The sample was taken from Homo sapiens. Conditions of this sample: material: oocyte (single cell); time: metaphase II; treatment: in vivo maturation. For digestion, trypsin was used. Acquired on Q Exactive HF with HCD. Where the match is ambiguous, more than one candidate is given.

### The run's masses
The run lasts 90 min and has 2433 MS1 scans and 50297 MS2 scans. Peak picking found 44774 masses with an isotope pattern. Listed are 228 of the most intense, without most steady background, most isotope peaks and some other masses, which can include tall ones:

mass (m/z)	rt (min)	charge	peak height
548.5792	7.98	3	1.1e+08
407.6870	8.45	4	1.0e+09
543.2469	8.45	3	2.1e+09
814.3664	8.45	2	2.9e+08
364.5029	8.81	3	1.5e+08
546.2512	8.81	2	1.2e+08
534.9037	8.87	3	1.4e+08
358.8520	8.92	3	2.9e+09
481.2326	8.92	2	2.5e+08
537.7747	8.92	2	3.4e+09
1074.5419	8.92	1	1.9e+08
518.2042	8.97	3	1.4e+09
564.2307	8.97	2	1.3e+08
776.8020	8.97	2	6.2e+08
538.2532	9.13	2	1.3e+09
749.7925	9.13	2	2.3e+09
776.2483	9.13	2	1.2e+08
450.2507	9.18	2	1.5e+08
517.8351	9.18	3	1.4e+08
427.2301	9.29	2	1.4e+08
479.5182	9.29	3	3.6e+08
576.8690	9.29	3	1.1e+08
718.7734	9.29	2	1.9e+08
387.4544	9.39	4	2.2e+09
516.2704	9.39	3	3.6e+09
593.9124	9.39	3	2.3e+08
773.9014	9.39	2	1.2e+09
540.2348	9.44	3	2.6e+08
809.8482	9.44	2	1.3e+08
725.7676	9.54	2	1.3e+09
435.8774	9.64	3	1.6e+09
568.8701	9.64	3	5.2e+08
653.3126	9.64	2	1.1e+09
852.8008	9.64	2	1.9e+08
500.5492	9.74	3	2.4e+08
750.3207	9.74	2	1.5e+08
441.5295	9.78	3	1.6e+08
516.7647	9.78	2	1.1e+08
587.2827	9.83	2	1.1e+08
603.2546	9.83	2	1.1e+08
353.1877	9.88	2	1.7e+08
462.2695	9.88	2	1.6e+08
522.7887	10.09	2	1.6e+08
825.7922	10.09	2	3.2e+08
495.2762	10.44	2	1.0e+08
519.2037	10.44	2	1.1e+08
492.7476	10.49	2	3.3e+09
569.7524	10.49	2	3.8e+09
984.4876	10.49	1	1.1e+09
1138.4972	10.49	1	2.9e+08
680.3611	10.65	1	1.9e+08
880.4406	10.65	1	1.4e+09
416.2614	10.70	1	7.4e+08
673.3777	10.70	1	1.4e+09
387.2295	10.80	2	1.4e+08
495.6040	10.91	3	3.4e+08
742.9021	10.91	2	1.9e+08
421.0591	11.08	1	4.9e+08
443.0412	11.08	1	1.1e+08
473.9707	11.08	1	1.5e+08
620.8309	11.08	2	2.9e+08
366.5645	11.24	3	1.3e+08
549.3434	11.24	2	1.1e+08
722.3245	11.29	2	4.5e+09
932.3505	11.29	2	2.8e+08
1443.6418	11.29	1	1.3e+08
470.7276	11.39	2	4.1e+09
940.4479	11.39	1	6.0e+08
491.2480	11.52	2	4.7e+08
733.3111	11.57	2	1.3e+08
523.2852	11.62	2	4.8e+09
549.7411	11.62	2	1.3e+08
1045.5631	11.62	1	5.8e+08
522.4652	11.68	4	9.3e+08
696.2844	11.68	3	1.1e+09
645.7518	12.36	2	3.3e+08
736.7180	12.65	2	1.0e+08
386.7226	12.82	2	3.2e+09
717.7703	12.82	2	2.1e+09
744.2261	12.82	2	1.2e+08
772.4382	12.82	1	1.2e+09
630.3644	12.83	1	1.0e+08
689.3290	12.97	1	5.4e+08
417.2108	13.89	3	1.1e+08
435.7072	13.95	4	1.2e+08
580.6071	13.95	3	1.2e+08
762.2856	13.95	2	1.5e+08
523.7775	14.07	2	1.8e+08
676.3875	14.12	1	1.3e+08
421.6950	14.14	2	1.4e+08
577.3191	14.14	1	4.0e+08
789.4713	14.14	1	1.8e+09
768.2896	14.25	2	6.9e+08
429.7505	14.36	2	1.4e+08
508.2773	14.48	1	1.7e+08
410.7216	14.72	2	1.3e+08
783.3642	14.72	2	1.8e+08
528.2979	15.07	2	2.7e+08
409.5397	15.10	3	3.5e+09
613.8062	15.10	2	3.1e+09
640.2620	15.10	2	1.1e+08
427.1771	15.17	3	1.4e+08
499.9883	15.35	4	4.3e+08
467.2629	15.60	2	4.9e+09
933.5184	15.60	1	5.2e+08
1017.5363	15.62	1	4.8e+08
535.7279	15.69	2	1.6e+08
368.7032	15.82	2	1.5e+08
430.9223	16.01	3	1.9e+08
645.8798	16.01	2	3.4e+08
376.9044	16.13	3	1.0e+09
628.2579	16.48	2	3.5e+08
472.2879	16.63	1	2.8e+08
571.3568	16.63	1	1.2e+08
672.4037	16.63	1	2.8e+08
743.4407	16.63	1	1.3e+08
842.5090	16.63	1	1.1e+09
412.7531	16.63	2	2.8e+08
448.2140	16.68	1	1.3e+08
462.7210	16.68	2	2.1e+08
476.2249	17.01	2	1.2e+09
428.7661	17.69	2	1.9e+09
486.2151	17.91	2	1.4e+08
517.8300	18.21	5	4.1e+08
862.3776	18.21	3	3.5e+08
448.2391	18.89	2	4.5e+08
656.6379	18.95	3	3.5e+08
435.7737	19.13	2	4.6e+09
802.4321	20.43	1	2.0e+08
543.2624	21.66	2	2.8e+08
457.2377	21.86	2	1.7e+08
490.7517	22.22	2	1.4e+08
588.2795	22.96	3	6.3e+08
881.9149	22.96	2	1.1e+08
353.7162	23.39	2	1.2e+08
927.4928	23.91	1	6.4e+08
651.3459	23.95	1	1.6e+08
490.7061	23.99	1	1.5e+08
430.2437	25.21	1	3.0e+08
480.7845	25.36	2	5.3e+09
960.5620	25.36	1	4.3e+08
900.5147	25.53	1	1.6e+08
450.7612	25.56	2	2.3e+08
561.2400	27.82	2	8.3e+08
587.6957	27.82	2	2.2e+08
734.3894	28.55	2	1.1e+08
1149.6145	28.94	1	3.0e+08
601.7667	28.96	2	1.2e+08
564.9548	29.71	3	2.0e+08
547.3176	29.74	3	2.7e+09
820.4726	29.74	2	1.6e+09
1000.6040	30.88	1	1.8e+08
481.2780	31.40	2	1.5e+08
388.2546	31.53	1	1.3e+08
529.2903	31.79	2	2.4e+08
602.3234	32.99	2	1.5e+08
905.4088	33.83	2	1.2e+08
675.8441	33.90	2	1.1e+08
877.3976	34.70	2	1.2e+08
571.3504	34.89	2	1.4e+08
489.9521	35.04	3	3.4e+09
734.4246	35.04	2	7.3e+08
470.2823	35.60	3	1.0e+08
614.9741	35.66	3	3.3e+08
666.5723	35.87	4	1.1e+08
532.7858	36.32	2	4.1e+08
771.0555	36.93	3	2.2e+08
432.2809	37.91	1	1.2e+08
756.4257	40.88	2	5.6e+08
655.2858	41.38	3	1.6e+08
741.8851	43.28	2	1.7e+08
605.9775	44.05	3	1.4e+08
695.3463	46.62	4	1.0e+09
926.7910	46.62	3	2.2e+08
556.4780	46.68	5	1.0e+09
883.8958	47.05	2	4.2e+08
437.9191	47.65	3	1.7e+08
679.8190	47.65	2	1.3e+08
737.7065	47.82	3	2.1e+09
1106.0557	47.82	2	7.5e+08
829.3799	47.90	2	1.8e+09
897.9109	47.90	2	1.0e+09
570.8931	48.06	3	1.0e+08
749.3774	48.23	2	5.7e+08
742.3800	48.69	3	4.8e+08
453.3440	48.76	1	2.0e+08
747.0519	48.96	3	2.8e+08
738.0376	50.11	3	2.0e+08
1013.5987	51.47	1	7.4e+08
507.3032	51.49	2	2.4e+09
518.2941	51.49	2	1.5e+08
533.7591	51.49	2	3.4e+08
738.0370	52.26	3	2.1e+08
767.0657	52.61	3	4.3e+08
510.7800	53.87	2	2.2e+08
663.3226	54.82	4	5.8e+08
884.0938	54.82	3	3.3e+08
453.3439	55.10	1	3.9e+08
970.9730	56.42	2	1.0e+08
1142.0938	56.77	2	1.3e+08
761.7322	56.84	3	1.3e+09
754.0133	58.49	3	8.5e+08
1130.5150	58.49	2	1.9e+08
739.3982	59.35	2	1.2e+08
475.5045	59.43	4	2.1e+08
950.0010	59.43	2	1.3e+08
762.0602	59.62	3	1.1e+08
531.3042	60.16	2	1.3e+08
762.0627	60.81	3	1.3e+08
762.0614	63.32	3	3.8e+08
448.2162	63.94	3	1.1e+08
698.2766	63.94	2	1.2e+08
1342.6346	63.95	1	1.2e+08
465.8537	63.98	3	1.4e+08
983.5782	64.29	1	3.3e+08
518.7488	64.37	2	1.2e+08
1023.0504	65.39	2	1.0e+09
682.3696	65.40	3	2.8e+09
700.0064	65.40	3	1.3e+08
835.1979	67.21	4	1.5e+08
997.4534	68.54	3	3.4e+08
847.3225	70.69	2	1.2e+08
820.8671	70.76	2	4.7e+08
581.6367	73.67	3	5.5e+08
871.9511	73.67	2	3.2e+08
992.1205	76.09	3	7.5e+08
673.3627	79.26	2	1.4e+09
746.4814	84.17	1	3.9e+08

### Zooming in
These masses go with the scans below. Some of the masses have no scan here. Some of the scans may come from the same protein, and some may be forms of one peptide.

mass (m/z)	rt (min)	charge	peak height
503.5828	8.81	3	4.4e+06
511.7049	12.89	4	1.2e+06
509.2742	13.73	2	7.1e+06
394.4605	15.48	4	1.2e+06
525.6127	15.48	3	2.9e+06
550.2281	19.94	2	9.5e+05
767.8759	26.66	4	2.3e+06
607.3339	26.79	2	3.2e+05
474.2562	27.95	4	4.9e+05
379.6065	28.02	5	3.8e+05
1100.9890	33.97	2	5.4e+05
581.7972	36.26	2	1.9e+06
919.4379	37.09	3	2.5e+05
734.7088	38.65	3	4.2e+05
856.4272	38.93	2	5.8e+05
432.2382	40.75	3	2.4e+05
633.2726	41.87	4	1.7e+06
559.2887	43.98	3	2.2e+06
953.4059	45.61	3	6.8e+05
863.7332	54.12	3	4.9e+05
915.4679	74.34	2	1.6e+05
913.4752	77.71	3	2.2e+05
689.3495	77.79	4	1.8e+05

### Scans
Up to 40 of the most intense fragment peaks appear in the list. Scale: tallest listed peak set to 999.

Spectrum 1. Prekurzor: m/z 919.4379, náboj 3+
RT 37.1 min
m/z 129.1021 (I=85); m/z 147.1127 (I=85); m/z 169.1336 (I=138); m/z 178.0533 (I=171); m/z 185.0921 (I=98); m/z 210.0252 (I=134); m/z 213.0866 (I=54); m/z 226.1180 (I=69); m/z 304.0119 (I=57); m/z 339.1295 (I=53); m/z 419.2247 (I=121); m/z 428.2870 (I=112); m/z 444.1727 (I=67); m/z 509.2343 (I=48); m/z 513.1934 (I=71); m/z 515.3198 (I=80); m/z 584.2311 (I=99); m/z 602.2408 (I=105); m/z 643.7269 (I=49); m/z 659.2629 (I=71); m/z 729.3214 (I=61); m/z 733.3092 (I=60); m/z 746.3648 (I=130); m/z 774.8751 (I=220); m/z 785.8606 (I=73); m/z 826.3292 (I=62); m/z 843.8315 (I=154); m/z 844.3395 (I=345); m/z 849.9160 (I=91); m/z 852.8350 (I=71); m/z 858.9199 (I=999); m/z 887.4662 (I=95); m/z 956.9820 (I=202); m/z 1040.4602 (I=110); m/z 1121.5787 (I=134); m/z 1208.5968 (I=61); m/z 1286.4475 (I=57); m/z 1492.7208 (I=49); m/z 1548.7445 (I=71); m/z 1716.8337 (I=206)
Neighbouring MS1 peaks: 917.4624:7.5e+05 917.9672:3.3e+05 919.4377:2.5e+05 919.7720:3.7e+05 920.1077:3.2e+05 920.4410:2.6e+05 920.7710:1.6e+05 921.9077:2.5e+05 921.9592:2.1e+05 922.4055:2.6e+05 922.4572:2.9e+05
Peak labels: 147.1127 is y1 +K | 428.2870 is y4 +PAL | 515.3198 is y5 +S | 887.4662 is y8 +GWE | 1121.5787 is y10 +PH | 1208.5968 is y11 +S | 746.3648 is y14^2 +PGE | 1548.7445 is y15 +G | 774.8751 is y15^2 | 1716.8337 is y17 +PA | 858.9199 is y17^2 | 956.9820 is y19^2 +PV | 213.0866 is b2 +DP | 444.1727 is b5 +SGS | 602.2408 is b7 +SA | 659.2629 is b8 +G | 844.3395 is b10 +GQ | 1040.4602 is b12 +PV | 129.1021 is y1-H2O | 849.9160 is y17-H2O^2 | 339.1295 is b4-H2O | 513.1934 is b6-H2O | 584.2311 is b7-H2O | 826.3292 is b10-H2O | 185.0921 is a2 | 226.1180 is int(QP) | 509.2343 is int(PAGPGE)
First choice: DPSGSSAGGQPVPAGPGESPHGWESPALK, confident, 99%
Source protein: Astacin-like metalloendopeptidase (ASTL, Q6HA08)

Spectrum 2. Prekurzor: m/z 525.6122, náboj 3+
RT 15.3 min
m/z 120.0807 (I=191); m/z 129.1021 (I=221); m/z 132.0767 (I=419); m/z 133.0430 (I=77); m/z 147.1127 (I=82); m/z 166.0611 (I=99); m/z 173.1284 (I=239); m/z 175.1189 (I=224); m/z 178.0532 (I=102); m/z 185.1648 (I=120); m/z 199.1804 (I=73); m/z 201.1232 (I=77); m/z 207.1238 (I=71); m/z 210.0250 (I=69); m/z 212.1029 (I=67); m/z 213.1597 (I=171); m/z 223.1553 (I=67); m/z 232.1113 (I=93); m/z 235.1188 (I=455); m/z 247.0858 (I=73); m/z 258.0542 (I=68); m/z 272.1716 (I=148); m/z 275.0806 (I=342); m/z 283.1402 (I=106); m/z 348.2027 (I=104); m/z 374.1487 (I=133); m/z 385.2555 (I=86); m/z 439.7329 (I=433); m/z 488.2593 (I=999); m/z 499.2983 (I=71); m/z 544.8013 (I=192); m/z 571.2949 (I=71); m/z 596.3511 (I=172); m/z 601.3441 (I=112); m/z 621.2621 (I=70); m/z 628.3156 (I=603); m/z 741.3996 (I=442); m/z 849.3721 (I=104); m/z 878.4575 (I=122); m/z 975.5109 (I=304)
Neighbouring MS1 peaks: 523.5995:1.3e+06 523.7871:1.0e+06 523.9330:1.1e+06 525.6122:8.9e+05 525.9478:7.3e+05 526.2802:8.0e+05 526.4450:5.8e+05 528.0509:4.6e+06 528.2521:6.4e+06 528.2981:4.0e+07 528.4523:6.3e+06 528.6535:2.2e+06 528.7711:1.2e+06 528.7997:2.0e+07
Peak labels: 175.1189 is y1 +R | 571.2949 is y5 | 628.3156 is y6 +G | 741.3996 is y7 +I | 878.4575 is y8 +H | 439.7329 is y8^2 | 975.5109 is y9 +P | 488.2593 is y9^2 | 544.8013 is y10^2 +L | 601.3441 is y11^2 +I | 275.0806 is b2 +NC(cam) | 374.1487 is b3 +V | 258.0542 is b2-NH3 | 247.0858 is a2 | 185.1648 is int(VI-CO) | 207.1238 is int(PH-CO) | 213.1597 is int(VI) | 235.1188 is int(PH) | 348.2027 is int(LPH) | 133.0430 is C(cam) immonium
First choice: NC(cam)VILPHIGSATHR, confident, 99%
Source protein: Glyoxylate reductase/hydroxypyruvate reductase (GRHPR, Q9UBQ7)

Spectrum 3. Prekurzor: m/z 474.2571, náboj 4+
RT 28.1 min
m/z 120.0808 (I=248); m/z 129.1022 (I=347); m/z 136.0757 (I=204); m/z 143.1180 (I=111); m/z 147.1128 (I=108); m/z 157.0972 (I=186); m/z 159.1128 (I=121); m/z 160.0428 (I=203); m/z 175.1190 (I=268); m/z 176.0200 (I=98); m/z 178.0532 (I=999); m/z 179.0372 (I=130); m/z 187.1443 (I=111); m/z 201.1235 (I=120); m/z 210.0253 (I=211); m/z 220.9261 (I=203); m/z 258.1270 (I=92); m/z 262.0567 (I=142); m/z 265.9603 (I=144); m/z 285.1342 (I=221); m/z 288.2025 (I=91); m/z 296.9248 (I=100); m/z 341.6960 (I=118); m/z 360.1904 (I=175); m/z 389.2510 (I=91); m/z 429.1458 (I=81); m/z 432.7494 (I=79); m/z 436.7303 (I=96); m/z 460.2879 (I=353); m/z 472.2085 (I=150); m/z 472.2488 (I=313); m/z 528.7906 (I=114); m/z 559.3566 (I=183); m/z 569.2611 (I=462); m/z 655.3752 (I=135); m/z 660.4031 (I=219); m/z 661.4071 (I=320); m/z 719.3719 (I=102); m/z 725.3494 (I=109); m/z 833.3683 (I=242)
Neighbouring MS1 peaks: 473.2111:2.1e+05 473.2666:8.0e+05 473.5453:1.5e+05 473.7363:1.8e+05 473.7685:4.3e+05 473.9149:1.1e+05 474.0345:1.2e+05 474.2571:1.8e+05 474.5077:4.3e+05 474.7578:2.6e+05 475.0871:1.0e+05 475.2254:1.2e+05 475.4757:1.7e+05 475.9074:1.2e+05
Peak labels: 175.1190 is y1 +R | 472.2085 is y3 +HC(cam) | 569.2611 is y4 +P | 285.1342 is y4^2 | 725.3494 is y6 +GV | 436.7303 is b7^2 | 472.2488 is b8^2 +A | 528.7906 is b9^2 +L | 120.0808 is F immonium
First choice: HHFLHSLALLGVPHC(cam)R, probable, 90%
Source protein: Transmembrane protein 256 (TMEM256, Q8N2U0)

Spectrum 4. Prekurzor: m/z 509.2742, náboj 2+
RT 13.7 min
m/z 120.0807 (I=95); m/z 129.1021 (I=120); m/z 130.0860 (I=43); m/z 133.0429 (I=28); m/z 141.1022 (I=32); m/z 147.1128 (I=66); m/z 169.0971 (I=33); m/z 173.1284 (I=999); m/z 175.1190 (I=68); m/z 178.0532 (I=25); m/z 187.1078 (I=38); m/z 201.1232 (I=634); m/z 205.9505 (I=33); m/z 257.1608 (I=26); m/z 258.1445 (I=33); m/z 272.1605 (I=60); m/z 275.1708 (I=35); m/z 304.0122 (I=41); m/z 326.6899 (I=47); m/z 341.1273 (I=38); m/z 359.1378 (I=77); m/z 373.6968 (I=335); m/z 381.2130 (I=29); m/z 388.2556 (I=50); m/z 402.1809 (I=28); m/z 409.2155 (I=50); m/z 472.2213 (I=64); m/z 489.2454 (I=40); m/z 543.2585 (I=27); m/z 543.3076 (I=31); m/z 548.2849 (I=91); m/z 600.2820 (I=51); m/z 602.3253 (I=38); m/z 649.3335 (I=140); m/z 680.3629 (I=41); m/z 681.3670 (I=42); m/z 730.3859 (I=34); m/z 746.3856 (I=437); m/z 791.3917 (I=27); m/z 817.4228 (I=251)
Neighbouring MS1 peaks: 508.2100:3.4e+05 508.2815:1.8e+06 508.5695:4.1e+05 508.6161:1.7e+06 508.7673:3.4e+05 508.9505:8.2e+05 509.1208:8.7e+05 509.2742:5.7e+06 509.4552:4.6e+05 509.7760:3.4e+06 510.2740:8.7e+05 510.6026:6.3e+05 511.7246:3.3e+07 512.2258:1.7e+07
Peak labels: 147.1128 is y1 +K | 275.1708 is y2 +Q | 388.2556 is y3 +L | 548.2849 is y4 +C(cam) | 649.3335 is y5 +T | 746.3856 is y6 +P | 373.6968 is y6^2 | 817.4228 is y7 +A | 409.2155 is y7^2 | 201.1232 is b2 +SL | 272.1605 is b3 +A | 129.1021 is y1-H2O | 130.0860 is y1-NH3 | 257.1608 is y2-H2O | 258.1445 is y2-NH3 | 173.1284 is a2 | 141.1022 is int(AP-CO) | 169.0971 is int(AP) | 341.1273 is int(PTC(cam)-H2O) | 359.1378 is int(PTC(cam)) | 402.1809 is int(C(cam)LQ) | 472.2213 is int(PTC(cam)L) | 600.2820 is int(PTC(cam)LQ) | 133.0429 is C(cam) immonium
First choice: SLAPTC(cam)LQK, confident, 99%
Source protein: Astacin-like metalloendopeptidase (ASTL, Q6HA08)

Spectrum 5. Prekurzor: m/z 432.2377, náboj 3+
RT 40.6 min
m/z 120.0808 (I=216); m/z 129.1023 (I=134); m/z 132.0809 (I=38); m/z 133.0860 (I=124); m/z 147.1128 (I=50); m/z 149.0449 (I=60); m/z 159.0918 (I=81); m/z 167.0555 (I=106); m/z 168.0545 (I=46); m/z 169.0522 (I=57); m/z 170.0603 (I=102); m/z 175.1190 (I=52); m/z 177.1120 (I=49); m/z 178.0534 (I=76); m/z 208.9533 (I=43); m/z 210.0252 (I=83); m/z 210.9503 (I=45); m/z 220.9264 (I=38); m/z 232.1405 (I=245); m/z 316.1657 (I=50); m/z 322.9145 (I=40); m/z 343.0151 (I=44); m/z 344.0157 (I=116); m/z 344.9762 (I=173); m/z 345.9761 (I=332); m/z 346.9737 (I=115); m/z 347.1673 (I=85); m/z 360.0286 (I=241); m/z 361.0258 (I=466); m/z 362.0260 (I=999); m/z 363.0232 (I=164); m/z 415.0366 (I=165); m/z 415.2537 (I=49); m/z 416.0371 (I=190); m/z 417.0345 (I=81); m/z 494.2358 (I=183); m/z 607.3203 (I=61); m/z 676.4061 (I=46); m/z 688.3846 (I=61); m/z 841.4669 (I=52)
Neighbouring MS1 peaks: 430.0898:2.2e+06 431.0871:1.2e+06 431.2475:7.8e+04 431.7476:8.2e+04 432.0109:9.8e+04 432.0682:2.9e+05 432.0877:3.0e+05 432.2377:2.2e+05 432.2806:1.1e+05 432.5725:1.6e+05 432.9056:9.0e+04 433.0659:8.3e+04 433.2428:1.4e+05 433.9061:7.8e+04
Peak labels: 175.1190 is y1 +R | 232.1405 is y2 +G | 347.1673 is y3 +D | 494.2358 is y4 +F | 607.3203 is y5 +I | 688.3846 is b6 | 120.0808 is F immonium
First choice: MLKPAFIFDGR, confident, 99%
Source protein: UDP-glucose 6-dehydrogenase (UGDH, O60701)

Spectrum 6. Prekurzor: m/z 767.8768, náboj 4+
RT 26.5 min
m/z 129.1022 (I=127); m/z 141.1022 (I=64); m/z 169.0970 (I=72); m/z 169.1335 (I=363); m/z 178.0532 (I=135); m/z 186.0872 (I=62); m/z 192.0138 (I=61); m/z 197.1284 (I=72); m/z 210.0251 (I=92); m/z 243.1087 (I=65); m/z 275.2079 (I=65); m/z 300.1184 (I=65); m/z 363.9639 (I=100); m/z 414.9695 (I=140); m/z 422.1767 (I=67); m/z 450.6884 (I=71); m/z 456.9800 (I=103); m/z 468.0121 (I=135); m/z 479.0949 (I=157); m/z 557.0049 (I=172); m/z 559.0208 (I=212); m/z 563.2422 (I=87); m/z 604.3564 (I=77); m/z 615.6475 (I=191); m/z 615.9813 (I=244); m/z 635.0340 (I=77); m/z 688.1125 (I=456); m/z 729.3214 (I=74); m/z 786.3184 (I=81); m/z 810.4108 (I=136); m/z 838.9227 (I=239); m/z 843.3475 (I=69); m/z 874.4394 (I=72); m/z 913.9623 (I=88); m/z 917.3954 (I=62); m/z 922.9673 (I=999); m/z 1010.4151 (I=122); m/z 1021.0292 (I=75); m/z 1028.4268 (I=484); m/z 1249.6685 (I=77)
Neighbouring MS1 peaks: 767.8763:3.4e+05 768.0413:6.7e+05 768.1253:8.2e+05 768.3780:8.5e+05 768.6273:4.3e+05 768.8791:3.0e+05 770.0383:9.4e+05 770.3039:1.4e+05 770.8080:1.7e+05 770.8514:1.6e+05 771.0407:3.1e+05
Peak labels: 275.2079 is y2 +KK | 1249.6685 is y11 | 810.4108 is y15^2 | 838.9227 is y16^2 +G | 874.4394 is y17^2 +A | 922.9673 is y18^2 +P | 615.6475 is y18^3 | 1021.0292 is y20^2 +PV | 300.1184 is b3 +SPD | 786.3184 is b9 | 843.3475 is b10 +G | 1028.4268 is b12 +GQ | 129.1022 is y1-H2O | 913.9623 is y18-H2O^2 | 1010.4151 is b12-H2O | 141.1022 is int(PA-CO) | 169.0970 is int(PA) | 169.1335 is int(PV-CO) | 186.0872 is int(GQ) | 197.1284 is int(PV) | 243.1087 is int(GGQ) | 615.9813 is y18^3+i
First choice: SPDPSGSSAGGQPVPAGPGESPHGWESPALKK, probable, 90%
Source protein: Astacin-like metalloendopeptidase (ASTL, Q6HA08)

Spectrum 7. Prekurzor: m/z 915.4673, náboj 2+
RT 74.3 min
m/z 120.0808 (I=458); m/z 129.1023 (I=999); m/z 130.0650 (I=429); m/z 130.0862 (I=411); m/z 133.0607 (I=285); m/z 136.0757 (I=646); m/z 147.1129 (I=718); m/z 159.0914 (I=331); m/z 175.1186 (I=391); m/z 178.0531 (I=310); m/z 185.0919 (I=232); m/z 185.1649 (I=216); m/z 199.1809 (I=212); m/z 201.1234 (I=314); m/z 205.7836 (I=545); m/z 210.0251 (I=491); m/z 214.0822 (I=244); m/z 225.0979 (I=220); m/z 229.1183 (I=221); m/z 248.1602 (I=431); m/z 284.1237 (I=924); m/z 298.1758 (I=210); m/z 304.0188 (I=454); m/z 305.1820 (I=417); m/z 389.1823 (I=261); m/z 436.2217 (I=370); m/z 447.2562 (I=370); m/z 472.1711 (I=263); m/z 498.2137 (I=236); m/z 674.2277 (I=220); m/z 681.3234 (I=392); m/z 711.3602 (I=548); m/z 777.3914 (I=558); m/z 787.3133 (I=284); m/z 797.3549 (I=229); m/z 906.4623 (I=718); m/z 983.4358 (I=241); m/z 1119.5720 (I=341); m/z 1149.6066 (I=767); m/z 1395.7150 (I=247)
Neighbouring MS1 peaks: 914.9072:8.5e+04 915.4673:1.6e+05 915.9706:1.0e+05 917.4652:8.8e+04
Peak labels: 147.1129 is y1 +K | 248.1602 is y2 +T | 305.1820 is y3 +G | 436.2217 is y4 +M | 681.3234 is y7 +SGT | 1119.5720 is y11 | 711.3602 is b6 | 1149.6066 is b10 | 129.1023 is y1-H2O | 130.0862 is y1-NH3 | 906.4623 is precursor-H2O^2
First choice: C(pyrocam)LANLRPLLDSGTMGTK, unlikely, 35%; or something else, likely, 65%
Source protein: Ubiquitin-like modifier-activating enzyme 6 (UBA6, A0AVT1), if the peptide is right

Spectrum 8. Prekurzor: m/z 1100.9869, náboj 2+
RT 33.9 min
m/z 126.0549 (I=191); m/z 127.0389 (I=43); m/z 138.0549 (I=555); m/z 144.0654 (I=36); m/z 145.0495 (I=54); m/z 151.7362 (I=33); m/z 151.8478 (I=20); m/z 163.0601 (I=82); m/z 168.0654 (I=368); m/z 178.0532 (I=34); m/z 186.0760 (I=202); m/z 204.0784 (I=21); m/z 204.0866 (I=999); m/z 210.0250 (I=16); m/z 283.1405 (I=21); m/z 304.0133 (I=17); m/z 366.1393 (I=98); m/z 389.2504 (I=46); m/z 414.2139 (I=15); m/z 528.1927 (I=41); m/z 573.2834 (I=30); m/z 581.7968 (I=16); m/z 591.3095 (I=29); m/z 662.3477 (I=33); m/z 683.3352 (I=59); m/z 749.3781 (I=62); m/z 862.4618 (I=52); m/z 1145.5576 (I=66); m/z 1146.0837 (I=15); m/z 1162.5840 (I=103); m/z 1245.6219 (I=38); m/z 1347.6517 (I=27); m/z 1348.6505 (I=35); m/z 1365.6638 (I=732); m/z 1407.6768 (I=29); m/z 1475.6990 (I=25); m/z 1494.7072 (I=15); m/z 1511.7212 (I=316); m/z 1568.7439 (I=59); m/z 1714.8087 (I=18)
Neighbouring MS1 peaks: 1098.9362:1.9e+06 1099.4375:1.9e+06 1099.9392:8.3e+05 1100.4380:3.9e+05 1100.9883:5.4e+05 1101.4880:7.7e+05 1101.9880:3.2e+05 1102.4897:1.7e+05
Peak labels: 389.2504 is y3 +ITR | 591.3095 is y5 +SD | 662.3477 is y6 +A | 749.3781 is y7 +S | 862.4618 is y8 +L | 414.2139 is b3 +WNL | 138.0549 is oxonium HexNAc fragment | 144.0654 is oxonium HexNAc fragment | 168.0654 is oxonium HexNAc-2H2O | 186.0760 is oxonium HexNAc-H2O | 204.0866 is oxonium HexNAc | 366.1393 is oxonium HexHexNAc | 528.1927 is oxonium Hex2HexNAc | 581.7968 is Y0^2 | 683.3352 is Y1^2 | 1162.5840 is Y0 | 1365.6638 is Y1 | 1511.7212 is Y1+Fuc | 1568.7439 is Y2 | 1714.8087 is Y2+Fuc
First choice: WN(HexNAc2Hex3Fuc1)LSASDITR, probable, 90%
Source protein: Astacin-like metalloendopeptidase (ASTL, Q6HA08)

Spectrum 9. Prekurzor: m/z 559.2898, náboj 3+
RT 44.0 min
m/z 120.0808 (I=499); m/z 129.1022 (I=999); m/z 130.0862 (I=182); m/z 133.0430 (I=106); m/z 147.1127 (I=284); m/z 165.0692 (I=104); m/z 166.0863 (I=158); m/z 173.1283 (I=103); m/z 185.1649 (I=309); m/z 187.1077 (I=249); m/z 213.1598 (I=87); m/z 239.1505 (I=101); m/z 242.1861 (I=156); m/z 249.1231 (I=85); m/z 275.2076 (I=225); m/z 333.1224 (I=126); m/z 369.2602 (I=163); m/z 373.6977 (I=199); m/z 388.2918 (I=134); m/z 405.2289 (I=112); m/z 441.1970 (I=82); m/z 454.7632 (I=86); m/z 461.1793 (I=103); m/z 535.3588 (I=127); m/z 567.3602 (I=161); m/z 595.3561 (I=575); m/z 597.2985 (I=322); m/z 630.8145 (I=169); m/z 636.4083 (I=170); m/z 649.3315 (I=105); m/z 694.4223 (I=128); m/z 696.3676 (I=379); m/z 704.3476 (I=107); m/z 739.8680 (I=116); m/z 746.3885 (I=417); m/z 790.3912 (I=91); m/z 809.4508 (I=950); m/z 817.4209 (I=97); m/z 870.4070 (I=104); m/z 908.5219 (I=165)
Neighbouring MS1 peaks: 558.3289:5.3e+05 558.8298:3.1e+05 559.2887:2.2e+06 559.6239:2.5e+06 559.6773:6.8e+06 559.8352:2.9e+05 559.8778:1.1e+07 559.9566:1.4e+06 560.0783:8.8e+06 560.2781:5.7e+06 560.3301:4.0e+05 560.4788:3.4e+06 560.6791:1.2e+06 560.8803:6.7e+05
Relative to scan 4, the neutral mass is about 658.31 Da heavier. Shared peaks include that scan's y1, y5, y6, y6^2 and y7.
Peak labels: 147.1127 is y1 +K | 649.3315 is y5 | 746.3885 is y6 +P | 373.6977 is y6^2 | 817.4209 is y7 +A | 333.1224 is b4 | 461.1793 is b5 +Q | 129.1022 is y1-H2O | 130.0862 is y1-NH3 | 133.0430 is C(cam) immonium
First choice: SGGMQVVSLAPTC(cam)LQK, probable, 90%
Source protein: Astacin-like metalloendopeptidase (ASTL, Q6HA08)
Likely interfering peptide: LVRPEVDVM(ox)C(cam)TAFHDNEETFLKK (5+), giving 213.1598 is b2 | 275.2076 is y2 | 369.2602 is b3 | 388.2918 is y3 | 535.3588 is y4 | 595.3561 is b5 | 636.4083 is y5 | 694.4223 is b6 | 809.4508 is b7 | 908.5219 is b8

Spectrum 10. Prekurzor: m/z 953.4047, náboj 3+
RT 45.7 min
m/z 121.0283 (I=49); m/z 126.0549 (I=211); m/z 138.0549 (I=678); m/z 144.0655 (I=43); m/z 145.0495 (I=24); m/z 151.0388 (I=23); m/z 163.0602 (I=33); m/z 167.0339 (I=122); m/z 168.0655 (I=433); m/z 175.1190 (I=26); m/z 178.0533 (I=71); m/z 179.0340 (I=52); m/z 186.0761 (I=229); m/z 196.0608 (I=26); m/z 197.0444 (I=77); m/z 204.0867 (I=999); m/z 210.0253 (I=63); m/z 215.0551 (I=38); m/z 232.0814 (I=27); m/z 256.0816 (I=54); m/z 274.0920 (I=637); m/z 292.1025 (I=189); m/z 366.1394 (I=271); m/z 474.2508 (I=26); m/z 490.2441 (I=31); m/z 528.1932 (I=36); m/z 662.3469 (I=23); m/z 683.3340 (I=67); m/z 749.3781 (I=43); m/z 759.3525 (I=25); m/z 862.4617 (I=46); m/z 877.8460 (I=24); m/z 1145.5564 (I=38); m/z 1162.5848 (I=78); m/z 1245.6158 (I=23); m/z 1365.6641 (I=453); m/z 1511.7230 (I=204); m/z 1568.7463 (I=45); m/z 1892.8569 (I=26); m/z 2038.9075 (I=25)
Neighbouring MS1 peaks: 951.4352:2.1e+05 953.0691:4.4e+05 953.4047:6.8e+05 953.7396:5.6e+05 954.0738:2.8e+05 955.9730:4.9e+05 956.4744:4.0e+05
Peak labels: 175.1190 is y1 +R | 662.3469 is y6 | 749.3781 is y7 +S | 862.4617 is y8 +L | 138.0549 is oxonium HexNAc fragment | 144.0655 is oxonium HexNAc fragment | 168.0655 is oxonium HexNAc-2H2O | 186.0761 is oxonium HexNAc-H2O | 204.0867 is oxonium HexNAc | 274.0920 is oxonium NeuAc-H2O | 292.1025 is oxonium NeuAc | 366.1394 is oxonium HexHexNAc | 528.1932 is oxonium Hex2HexNAc | 683.3340 is Y1^2 | 1162.5848 is Y0 | 1365.6641 is Y1 | 1511.7230 is Y1+Fuc | 1568.7463 is Y2 | 1892.8569 is Y4
First choice: WN(HexNAc3Hex4Fuc1NeuAc1)LSASDITR isolated at M+1, probable, 90%
Source protein: Astacin-like metalloendopeptidase (ASTL, Q6HA08)

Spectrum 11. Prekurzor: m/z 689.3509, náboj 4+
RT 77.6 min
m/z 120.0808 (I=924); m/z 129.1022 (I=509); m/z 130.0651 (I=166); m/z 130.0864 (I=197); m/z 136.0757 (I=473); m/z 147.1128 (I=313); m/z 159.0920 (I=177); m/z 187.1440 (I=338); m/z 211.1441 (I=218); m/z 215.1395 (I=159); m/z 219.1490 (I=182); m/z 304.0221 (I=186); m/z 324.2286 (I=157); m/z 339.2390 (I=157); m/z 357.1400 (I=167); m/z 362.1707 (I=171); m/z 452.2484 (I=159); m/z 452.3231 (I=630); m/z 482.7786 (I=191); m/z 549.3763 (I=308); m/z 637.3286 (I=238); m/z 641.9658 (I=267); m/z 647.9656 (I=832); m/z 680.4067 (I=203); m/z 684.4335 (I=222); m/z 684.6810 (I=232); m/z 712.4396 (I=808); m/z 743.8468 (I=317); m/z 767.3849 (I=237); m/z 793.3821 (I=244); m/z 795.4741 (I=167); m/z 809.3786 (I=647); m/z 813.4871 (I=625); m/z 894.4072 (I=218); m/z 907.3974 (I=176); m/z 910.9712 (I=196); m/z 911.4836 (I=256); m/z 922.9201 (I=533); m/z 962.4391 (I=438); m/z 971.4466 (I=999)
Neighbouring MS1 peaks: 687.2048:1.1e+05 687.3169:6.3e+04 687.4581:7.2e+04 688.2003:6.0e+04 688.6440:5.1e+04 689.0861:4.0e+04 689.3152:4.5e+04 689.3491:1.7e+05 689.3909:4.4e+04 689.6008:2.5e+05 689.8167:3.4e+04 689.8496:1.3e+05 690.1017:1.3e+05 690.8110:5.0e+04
Peak labels: 147.1128 is y1 +K | 452.2484 is y4 +SAF | 637.3286 is y6 +NA | 809.3786 is y8 +GD | 743.8468 is y15^2 | 793.3821 is y16^2 +V | 894.4072 is y18^2 +SD | 922.9201 is y19^2 +G | 971.4466 is y20^2 +P | 339.2390 is b3 +KPL | 452.3231 is b4 +L | 549.3763 is b5 +P | 712.4396 is b6 +Y | 813.4871 is b7 +T | 129.1022 is y1-H2O | 130.0864 is y1-NH3 | 795.4741 is b7-H2O | 211.1441 is int(PL) | 324.2286 is int(PLL) | 357.1400 is int(PGSD) | 362.1707 is int(PYT) | 120.0808 is F immonium | 136.0757 is Y immonium
First choice: KPLLPYTPGSDVAGVIEAVGDNASAFK and a potassium ion in place of a proton (+37.956 Da), position not fixed by the fragments, probable, 90%
Source protein: Quinone oxidoreductase (CRYZ, Q08257)

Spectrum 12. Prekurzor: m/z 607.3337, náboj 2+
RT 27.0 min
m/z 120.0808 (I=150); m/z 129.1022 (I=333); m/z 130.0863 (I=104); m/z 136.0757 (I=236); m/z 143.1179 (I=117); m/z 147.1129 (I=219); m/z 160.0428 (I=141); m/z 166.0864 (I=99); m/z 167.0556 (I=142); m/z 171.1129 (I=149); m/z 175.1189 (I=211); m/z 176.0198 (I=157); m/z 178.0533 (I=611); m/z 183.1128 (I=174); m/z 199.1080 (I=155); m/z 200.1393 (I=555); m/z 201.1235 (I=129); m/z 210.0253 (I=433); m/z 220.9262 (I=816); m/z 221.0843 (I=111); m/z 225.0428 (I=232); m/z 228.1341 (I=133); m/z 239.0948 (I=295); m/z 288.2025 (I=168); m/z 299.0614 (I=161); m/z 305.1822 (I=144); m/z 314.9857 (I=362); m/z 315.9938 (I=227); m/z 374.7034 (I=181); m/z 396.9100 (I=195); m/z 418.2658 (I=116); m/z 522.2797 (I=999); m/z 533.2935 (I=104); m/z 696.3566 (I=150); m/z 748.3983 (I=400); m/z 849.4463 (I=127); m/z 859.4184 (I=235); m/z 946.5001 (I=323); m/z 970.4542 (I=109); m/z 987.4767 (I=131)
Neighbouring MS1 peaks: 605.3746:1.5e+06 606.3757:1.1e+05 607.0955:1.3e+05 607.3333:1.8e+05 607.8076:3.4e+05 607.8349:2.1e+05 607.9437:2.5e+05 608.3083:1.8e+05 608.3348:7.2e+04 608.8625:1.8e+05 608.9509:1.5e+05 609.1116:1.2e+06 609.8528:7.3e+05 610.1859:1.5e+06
Peak labels: 175.1189 is y1 +R | 288.2025 is y2 +L | 748.3983 is y6 | 374.7034 is y6^2 | 849.4463 is y7 +T | 946.5001 is y8 +P | 522.2797 is y9^2 +P | 171.1129 is b2 +AV | 143.1179 is a2 | 136.0757 is Y immonium
First choice: AVPPTPAYELR, confident, 99%
Source protein: Malonyl-CoA decarboxylase, mitochondrial (MLYCD, O95822)

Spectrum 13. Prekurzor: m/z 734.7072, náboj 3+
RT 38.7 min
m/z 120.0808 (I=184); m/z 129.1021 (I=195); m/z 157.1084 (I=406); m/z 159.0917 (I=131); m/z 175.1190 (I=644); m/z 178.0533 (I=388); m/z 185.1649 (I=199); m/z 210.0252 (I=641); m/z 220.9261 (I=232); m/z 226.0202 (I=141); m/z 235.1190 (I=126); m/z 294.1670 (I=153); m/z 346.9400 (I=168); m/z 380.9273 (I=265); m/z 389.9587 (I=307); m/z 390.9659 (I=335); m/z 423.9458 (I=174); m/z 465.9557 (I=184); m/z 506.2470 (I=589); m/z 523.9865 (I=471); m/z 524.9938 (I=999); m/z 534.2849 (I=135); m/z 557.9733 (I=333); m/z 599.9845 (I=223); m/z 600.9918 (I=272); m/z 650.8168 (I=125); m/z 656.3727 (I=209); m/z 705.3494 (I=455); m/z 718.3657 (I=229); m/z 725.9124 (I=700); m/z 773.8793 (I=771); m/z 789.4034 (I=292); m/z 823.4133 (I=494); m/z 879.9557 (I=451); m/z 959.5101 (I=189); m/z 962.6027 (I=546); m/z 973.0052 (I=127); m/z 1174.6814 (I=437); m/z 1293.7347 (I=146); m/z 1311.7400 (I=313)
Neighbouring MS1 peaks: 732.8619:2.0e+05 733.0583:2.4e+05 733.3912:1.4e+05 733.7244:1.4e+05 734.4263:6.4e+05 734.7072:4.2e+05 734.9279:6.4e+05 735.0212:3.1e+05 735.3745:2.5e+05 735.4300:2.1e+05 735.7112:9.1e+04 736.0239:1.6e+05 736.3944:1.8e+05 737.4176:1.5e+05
Peak labels: -
First choice: unidentified

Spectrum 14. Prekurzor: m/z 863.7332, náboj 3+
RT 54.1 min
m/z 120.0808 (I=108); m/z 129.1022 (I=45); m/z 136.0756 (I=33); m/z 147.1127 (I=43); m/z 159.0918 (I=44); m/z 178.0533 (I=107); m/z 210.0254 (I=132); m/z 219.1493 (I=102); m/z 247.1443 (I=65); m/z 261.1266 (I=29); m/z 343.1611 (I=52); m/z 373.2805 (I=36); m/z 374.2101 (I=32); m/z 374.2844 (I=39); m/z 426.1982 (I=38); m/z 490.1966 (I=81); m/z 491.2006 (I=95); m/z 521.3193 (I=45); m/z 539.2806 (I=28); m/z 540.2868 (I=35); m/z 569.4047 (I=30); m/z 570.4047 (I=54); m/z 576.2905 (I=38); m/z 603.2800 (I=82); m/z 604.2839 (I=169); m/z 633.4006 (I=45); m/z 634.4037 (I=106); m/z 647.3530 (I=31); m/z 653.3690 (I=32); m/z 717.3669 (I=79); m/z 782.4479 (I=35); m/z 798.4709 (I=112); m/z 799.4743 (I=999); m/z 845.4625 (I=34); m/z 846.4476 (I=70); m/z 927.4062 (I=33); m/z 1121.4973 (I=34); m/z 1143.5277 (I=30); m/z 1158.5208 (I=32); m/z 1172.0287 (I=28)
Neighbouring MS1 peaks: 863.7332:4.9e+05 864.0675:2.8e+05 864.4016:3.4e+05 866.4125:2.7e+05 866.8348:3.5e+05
Peak labels: 147.1127 is y1 +K | 647.3530 is y5 | 927.4062 is y17^2 | 1121.4973 is y21^2 | 1172.0287 is y22^2 +T | 247.1443 is b2 +VF | 129.1022 is y1-H2O | 219.1493 is a2 | 120.0808 is F immonium | 136.0756 is Y immonium
First choice: VFTSSTISGGYAEYALAADHTVYK with a calcium ion in place of two protons (+37.947 Da); the site is not settled, possible, 40%; or something else, possible, 60%
Source protein: Quinone oxidoreductase (CRYZ, Q08257), if the peptide is right

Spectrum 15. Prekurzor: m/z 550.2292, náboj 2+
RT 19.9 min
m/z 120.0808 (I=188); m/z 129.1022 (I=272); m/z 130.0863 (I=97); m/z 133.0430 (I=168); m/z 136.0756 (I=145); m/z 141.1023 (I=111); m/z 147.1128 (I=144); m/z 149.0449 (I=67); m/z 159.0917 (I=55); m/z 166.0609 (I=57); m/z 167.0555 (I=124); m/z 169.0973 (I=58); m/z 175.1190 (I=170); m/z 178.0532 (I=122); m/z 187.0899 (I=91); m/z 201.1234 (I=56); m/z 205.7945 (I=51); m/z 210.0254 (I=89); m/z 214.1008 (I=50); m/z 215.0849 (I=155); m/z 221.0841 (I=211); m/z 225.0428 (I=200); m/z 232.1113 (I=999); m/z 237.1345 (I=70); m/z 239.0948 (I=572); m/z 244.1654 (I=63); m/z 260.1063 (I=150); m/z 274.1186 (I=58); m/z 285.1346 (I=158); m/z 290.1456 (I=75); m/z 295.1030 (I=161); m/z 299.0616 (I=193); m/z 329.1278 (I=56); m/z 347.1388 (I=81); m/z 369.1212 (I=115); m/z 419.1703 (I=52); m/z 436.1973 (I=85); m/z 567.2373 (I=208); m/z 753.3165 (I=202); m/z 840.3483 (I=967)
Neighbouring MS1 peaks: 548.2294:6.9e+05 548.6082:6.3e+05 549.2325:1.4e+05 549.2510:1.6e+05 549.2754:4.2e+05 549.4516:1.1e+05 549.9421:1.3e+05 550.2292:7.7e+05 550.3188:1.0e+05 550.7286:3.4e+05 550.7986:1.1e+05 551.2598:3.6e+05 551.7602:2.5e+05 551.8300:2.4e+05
Peak labels: 175.1190 is y1 +R | 436.1973 is y3 +C(cam)T | 567.2373 is y4 +M | 753.3165 is y5 +W | 840.3483 is y6 +S | 260.1063 is b2 +C(cam)V | 347.1388 is b3 +S | 419.1703 is y3-NH3 | 329.1278 is b3-H2O | 133.0430 is a1 | 232.1113 is a2 | 274.1186 is int(SW) | 159.0917 is W immonium
First choice: C(cam)VSWMC(cam)TR, confident, 99%
Source protein: WD repeat and FYVE domain-containing protein 1 (WDFY1, Q8IWB7)

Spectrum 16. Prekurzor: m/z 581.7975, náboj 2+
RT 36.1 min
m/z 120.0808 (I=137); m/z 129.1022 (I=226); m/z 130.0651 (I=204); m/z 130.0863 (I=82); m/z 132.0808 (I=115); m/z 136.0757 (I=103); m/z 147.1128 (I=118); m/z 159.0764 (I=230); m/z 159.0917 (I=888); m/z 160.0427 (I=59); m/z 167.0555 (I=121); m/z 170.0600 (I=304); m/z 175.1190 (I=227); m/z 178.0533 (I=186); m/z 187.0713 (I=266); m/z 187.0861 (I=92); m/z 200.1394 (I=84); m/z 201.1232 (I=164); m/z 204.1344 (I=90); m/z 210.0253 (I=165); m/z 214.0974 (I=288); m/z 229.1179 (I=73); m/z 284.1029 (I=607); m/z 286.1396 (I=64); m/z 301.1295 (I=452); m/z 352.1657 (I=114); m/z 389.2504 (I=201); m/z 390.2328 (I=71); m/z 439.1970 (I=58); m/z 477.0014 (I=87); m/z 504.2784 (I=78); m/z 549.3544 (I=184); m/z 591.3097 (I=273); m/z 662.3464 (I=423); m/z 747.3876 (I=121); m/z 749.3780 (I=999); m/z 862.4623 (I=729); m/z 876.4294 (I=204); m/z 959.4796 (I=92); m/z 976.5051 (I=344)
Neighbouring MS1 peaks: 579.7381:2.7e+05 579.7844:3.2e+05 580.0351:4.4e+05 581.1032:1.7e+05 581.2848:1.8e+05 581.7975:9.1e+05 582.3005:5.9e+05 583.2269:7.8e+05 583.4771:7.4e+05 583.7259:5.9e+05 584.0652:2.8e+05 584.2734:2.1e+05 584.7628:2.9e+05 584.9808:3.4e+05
Peak labels: 175.1190 is y1 +R | 389.2504 is y3 +IT | 504.2784 is y4 +D | 591.3097 is y5 +S | 662.3464 is y6 +A | 749.3780 is y7 +S | 862.4623 is y8 +L | 976.5051 is y9 +N | 301.1295 is b2 +WN | 959.4796 is y9-NH3 | 284.1029 is b2-NH3 | 159.0764 is int(SA) | 201.1232 is int(LS) | 229.1179 is int(DI) | 159.0917 is W immonium
First choice: WNLSASDITR, confident, 99%
Source protein: Astacin-like metalloendopeptidase (ASTL, Q6HA08)

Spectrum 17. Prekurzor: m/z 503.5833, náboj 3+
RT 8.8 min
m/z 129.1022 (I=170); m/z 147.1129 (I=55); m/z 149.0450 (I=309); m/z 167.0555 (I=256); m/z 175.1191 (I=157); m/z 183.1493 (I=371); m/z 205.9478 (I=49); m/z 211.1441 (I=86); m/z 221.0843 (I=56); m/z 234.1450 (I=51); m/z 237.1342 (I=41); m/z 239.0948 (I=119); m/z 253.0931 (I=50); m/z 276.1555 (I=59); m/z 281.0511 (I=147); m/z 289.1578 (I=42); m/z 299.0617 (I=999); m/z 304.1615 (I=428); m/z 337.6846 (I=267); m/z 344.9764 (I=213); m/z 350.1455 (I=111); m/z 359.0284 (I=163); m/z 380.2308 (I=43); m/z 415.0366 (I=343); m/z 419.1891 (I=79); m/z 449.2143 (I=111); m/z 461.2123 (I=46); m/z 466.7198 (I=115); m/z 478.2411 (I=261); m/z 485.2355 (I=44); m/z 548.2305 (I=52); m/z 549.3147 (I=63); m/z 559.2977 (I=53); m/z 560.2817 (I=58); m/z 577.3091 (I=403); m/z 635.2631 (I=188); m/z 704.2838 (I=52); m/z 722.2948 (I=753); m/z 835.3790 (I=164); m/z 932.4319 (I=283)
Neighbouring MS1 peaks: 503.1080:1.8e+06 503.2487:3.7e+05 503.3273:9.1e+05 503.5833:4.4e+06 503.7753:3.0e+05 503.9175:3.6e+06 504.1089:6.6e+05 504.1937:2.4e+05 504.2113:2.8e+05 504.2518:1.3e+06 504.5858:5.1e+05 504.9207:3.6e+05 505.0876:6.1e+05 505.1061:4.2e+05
Peak labels: 175.1191 is y1 +R | 304.1615 is y2 +E | 419.1891 is y3 +D | 548.2305 is y4 +E | 635.2631 is y5 +S | 722.2948 is y6 +S | 835.3790 is y7 +I | 932.4319 is y8 +P | 466.7198 is y8^2 | 478.2411 is b4 | 577.3091 is b5 +V | 289.1578 is b5^2 | 337.6846 is b6^2 +P | 704.2838 is y6-H2O | 461.2123 is b4-NH3 | 559.2977 is b5-H2O | 560.2817 is b5-NH3 | 549.3147 is a5 | 183.1493 is int(PI-CO) | 211.1441 is int(PI) | 237.1342 is int(HV) | 253.0931 is int(DH) | 350.1455 is int(PDH) | 449.2143 is int(PDHV)
First choice: KPDHVPISSEDER, confident, 99%
Source protein: Ubiquitin-like modifier-activating enzyme 6 (UBA6, A0AVT1)

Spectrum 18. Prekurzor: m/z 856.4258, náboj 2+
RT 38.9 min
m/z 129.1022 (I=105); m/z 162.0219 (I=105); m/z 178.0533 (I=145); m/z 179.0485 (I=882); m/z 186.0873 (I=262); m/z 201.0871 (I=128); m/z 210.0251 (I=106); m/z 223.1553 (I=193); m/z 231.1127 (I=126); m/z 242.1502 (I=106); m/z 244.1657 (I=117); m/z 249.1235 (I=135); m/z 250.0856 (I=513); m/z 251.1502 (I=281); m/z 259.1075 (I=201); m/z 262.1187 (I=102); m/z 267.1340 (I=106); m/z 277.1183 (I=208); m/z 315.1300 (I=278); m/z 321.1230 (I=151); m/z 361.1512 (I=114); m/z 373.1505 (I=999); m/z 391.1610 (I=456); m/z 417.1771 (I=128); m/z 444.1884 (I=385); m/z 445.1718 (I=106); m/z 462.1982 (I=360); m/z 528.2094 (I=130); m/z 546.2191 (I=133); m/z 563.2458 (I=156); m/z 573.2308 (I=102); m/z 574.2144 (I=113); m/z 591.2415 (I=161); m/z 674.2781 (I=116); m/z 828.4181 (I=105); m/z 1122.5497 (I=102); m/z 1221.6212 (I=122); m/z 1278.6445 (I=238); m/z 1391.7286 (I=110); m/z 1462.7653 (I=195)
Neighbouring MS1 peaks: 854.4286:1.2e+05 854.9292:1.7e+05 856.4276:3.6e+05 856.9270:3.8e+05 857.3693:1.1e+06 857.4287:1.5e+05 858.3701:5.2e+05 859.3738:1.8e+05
Peak labels: 179.0485 is y1 +C(cam) | 250.0856 is y2 +A | 321.1230 is y3 +A | 1122.5497 is b13 | 1221.6212 is b14 +V | 1278.6445 is b15 +G | 1391.7286 is b16 +L | 1462.7653 is b17 +A | 242.1502 is int(GLA)
First choice: AGESVLVHGASGGVGLAAC(cam), probable, 90%
Source protein: Quinone oxidoreductase (CRYZ, Q08257)

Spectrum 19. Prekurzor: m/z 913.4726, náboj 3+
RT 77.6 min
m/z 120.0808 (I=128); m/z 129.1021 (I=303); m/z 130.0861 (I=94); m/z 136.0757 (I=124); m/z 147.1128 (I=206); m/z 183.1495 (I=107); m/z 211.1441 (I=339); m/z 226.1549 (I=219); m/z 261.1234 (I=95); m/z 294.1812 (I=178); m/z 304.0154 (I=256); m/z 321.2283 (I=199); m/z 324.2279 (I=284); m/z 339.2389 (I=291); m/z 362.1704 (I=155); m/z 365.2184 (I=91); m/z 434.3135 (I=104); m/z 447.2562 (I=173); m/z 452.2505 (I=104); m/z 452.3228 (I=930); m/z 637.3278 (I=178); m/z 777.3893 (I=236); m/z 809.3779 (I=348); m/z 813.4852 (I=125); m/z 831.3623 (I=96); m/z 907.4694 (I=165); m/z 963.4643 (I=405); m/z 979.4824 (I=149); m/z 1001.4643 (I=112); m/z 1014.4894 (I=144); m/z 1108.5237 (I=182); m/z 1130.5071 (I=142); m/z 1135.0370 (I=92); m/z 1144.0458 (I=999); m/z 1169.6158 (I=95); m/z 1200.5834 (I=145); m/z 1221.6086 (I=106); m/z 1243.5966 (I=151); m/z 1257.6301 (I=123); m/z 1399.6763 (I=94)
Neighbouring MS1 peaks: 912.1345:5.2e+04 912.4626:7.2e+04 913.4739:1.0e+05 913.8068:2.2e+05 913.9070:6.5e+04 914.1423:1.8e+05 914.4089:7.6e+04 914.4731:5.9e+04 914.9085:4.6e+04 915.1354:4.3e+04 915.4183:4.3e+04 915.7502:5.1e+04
Compared with scan 11, the neutral mass is about 15.98 Da lighter. Recurring here: scan 11's b3, b4, b7, y1, y4, y6 and y8. Moved by the same mass, divided by the ion's charge: scan 11's y20^2 to 963.4643.
Peak labels: 147.1128 is y1 +K | 294.1812 is y2 +F | 365.2184 is y3 +A | 452.2505 is y4 +S | 637.3278 is y6 +NA | 809.3779 is y8 +GD | 979.4824 is y10 +AV | 1130.5071 is y11 +E(na) | 1243.5966 is y12 +I | 1399.6763 is y14 +GV | 963.4643 is y20^2 | 1144.0458 is y23^2 +PYT | 1200.5834 is y24^2 +L | 226.1549 is b2 +KP | 339.2389 is b3 +L | 452.3228 is b4 +L | 813.4852 is b7 +PYT | 1169.6158 is b11 | 129.1021 is y1-H2O | 130.0861 is y1-NH3 | 1135.0370 is y23-H2O^2 | 321.2283 is b3-H2O | 434.3135 is b4-H2O | 447.2562 is b8-NH3^2 | 907.4694 is precursor-H2O^3 | 183.1495 is int(PL-CO) | 211.1441 is int(PL) | 261.1234 is int(PY) | 324.2279 is int(PLL) | 362.1704 is int(PYT) | 120.0808 is F immonium | 136.0757 is Y immonium
First choice: KPLLPYTPGSDVAGVIEAVGDNASAFK plus a sodium ion in place of a proton (+21.982 Da), site not determined, probable, 90%
Source protein: Quinone oxidoreductase (CRYZ, Q08257)

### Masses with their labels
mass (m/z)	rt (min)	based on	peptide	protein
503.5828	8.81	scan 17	KPDHVPISSEDER	UBA6
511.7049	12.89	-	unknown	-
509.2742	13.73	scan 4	SLAPTC(cam)LQK	ASTL
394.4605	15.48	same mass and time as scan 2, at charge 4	NC(cam)VILPHIGSATHR	GRHPR
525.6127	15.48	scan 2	NC(cam)VILPHIGSATHR	GRHPR
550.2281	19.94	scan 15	C(cam)VSWMC(cam)TR	WDFY1
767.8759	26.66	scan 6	SPDPSGSSAGGQPVPAGPGESPHGWESPALKK	ASTL
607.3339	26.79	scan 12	AVPPTPAYELR	MLYCD
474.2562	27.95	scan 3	HHFLHSLALLGVPHC(cam)R	TMEM256
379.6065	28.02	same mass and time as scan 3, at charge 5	HHFLHSLALLGVPHC(cam)R	TMEM256
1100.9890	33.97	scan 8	WN(HexNAc2Hex3Fuc1)LSASDITR	ASTL
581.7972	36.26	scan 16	WNLSASDITR	ASTL
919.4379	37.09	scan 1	DPSGSSAGGQPVPAGPGESPHGWESPALK	ASTL
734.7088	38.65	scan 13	unknown	-
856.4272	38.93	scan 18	AGESVLVHGASGGVGLAAC(cam)	CRYZ
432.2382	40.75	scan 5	MLKPAFIFDGR	UGDH
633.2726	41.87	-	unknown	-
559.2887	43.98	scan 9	SGGMQVVSLAPTC(cam)LQK	ASTL
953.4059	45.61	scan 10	WN(HexNAc3Hex4Fuc1NeuAc1)LSASDITR isolated at M+1	ASTL
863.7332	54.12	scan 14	VFTSSTISGGYAEYALAADHTVYK, carrying a calcium ion in place of two protons (+37.947 Da) at an undetermined site (only a guess)	CRYZ, if the peptide is right
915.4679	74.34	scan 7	C(pyrocam)LANLRPLLDSGTMGTK (only a guess)	UBA6, if the peptide is right
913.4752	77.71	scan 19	KPLLPYTPGSDVAGVIEAVGDNASAFK with a sodium ion in place of a proton (+21.982 Da); the site is not settled	CRYZ
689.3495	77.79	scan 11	KPLLPYTPGSDVAGVIEAVGDNASAFK, carrying a potassium ion in place of a proton (+37.956 Da) at an undetermined site	CRYZ

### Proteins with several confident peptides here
- Scans 1, 4, 6, 8, 9, 10 and 16: 5 peptides of Astacin-like metalloendopeptidase (ASTL, Q6HA08). These scans cover residues 160-175, 265-274 and 322-353 of its 431 residues.
- Scans 11, 18 and 19: 2 peptides of Quinone oxidoreductase (CRYZ, Q08257). These scans cover residues 62-88 and 148-166 of its 329 residues. Scan 14 may belong here too.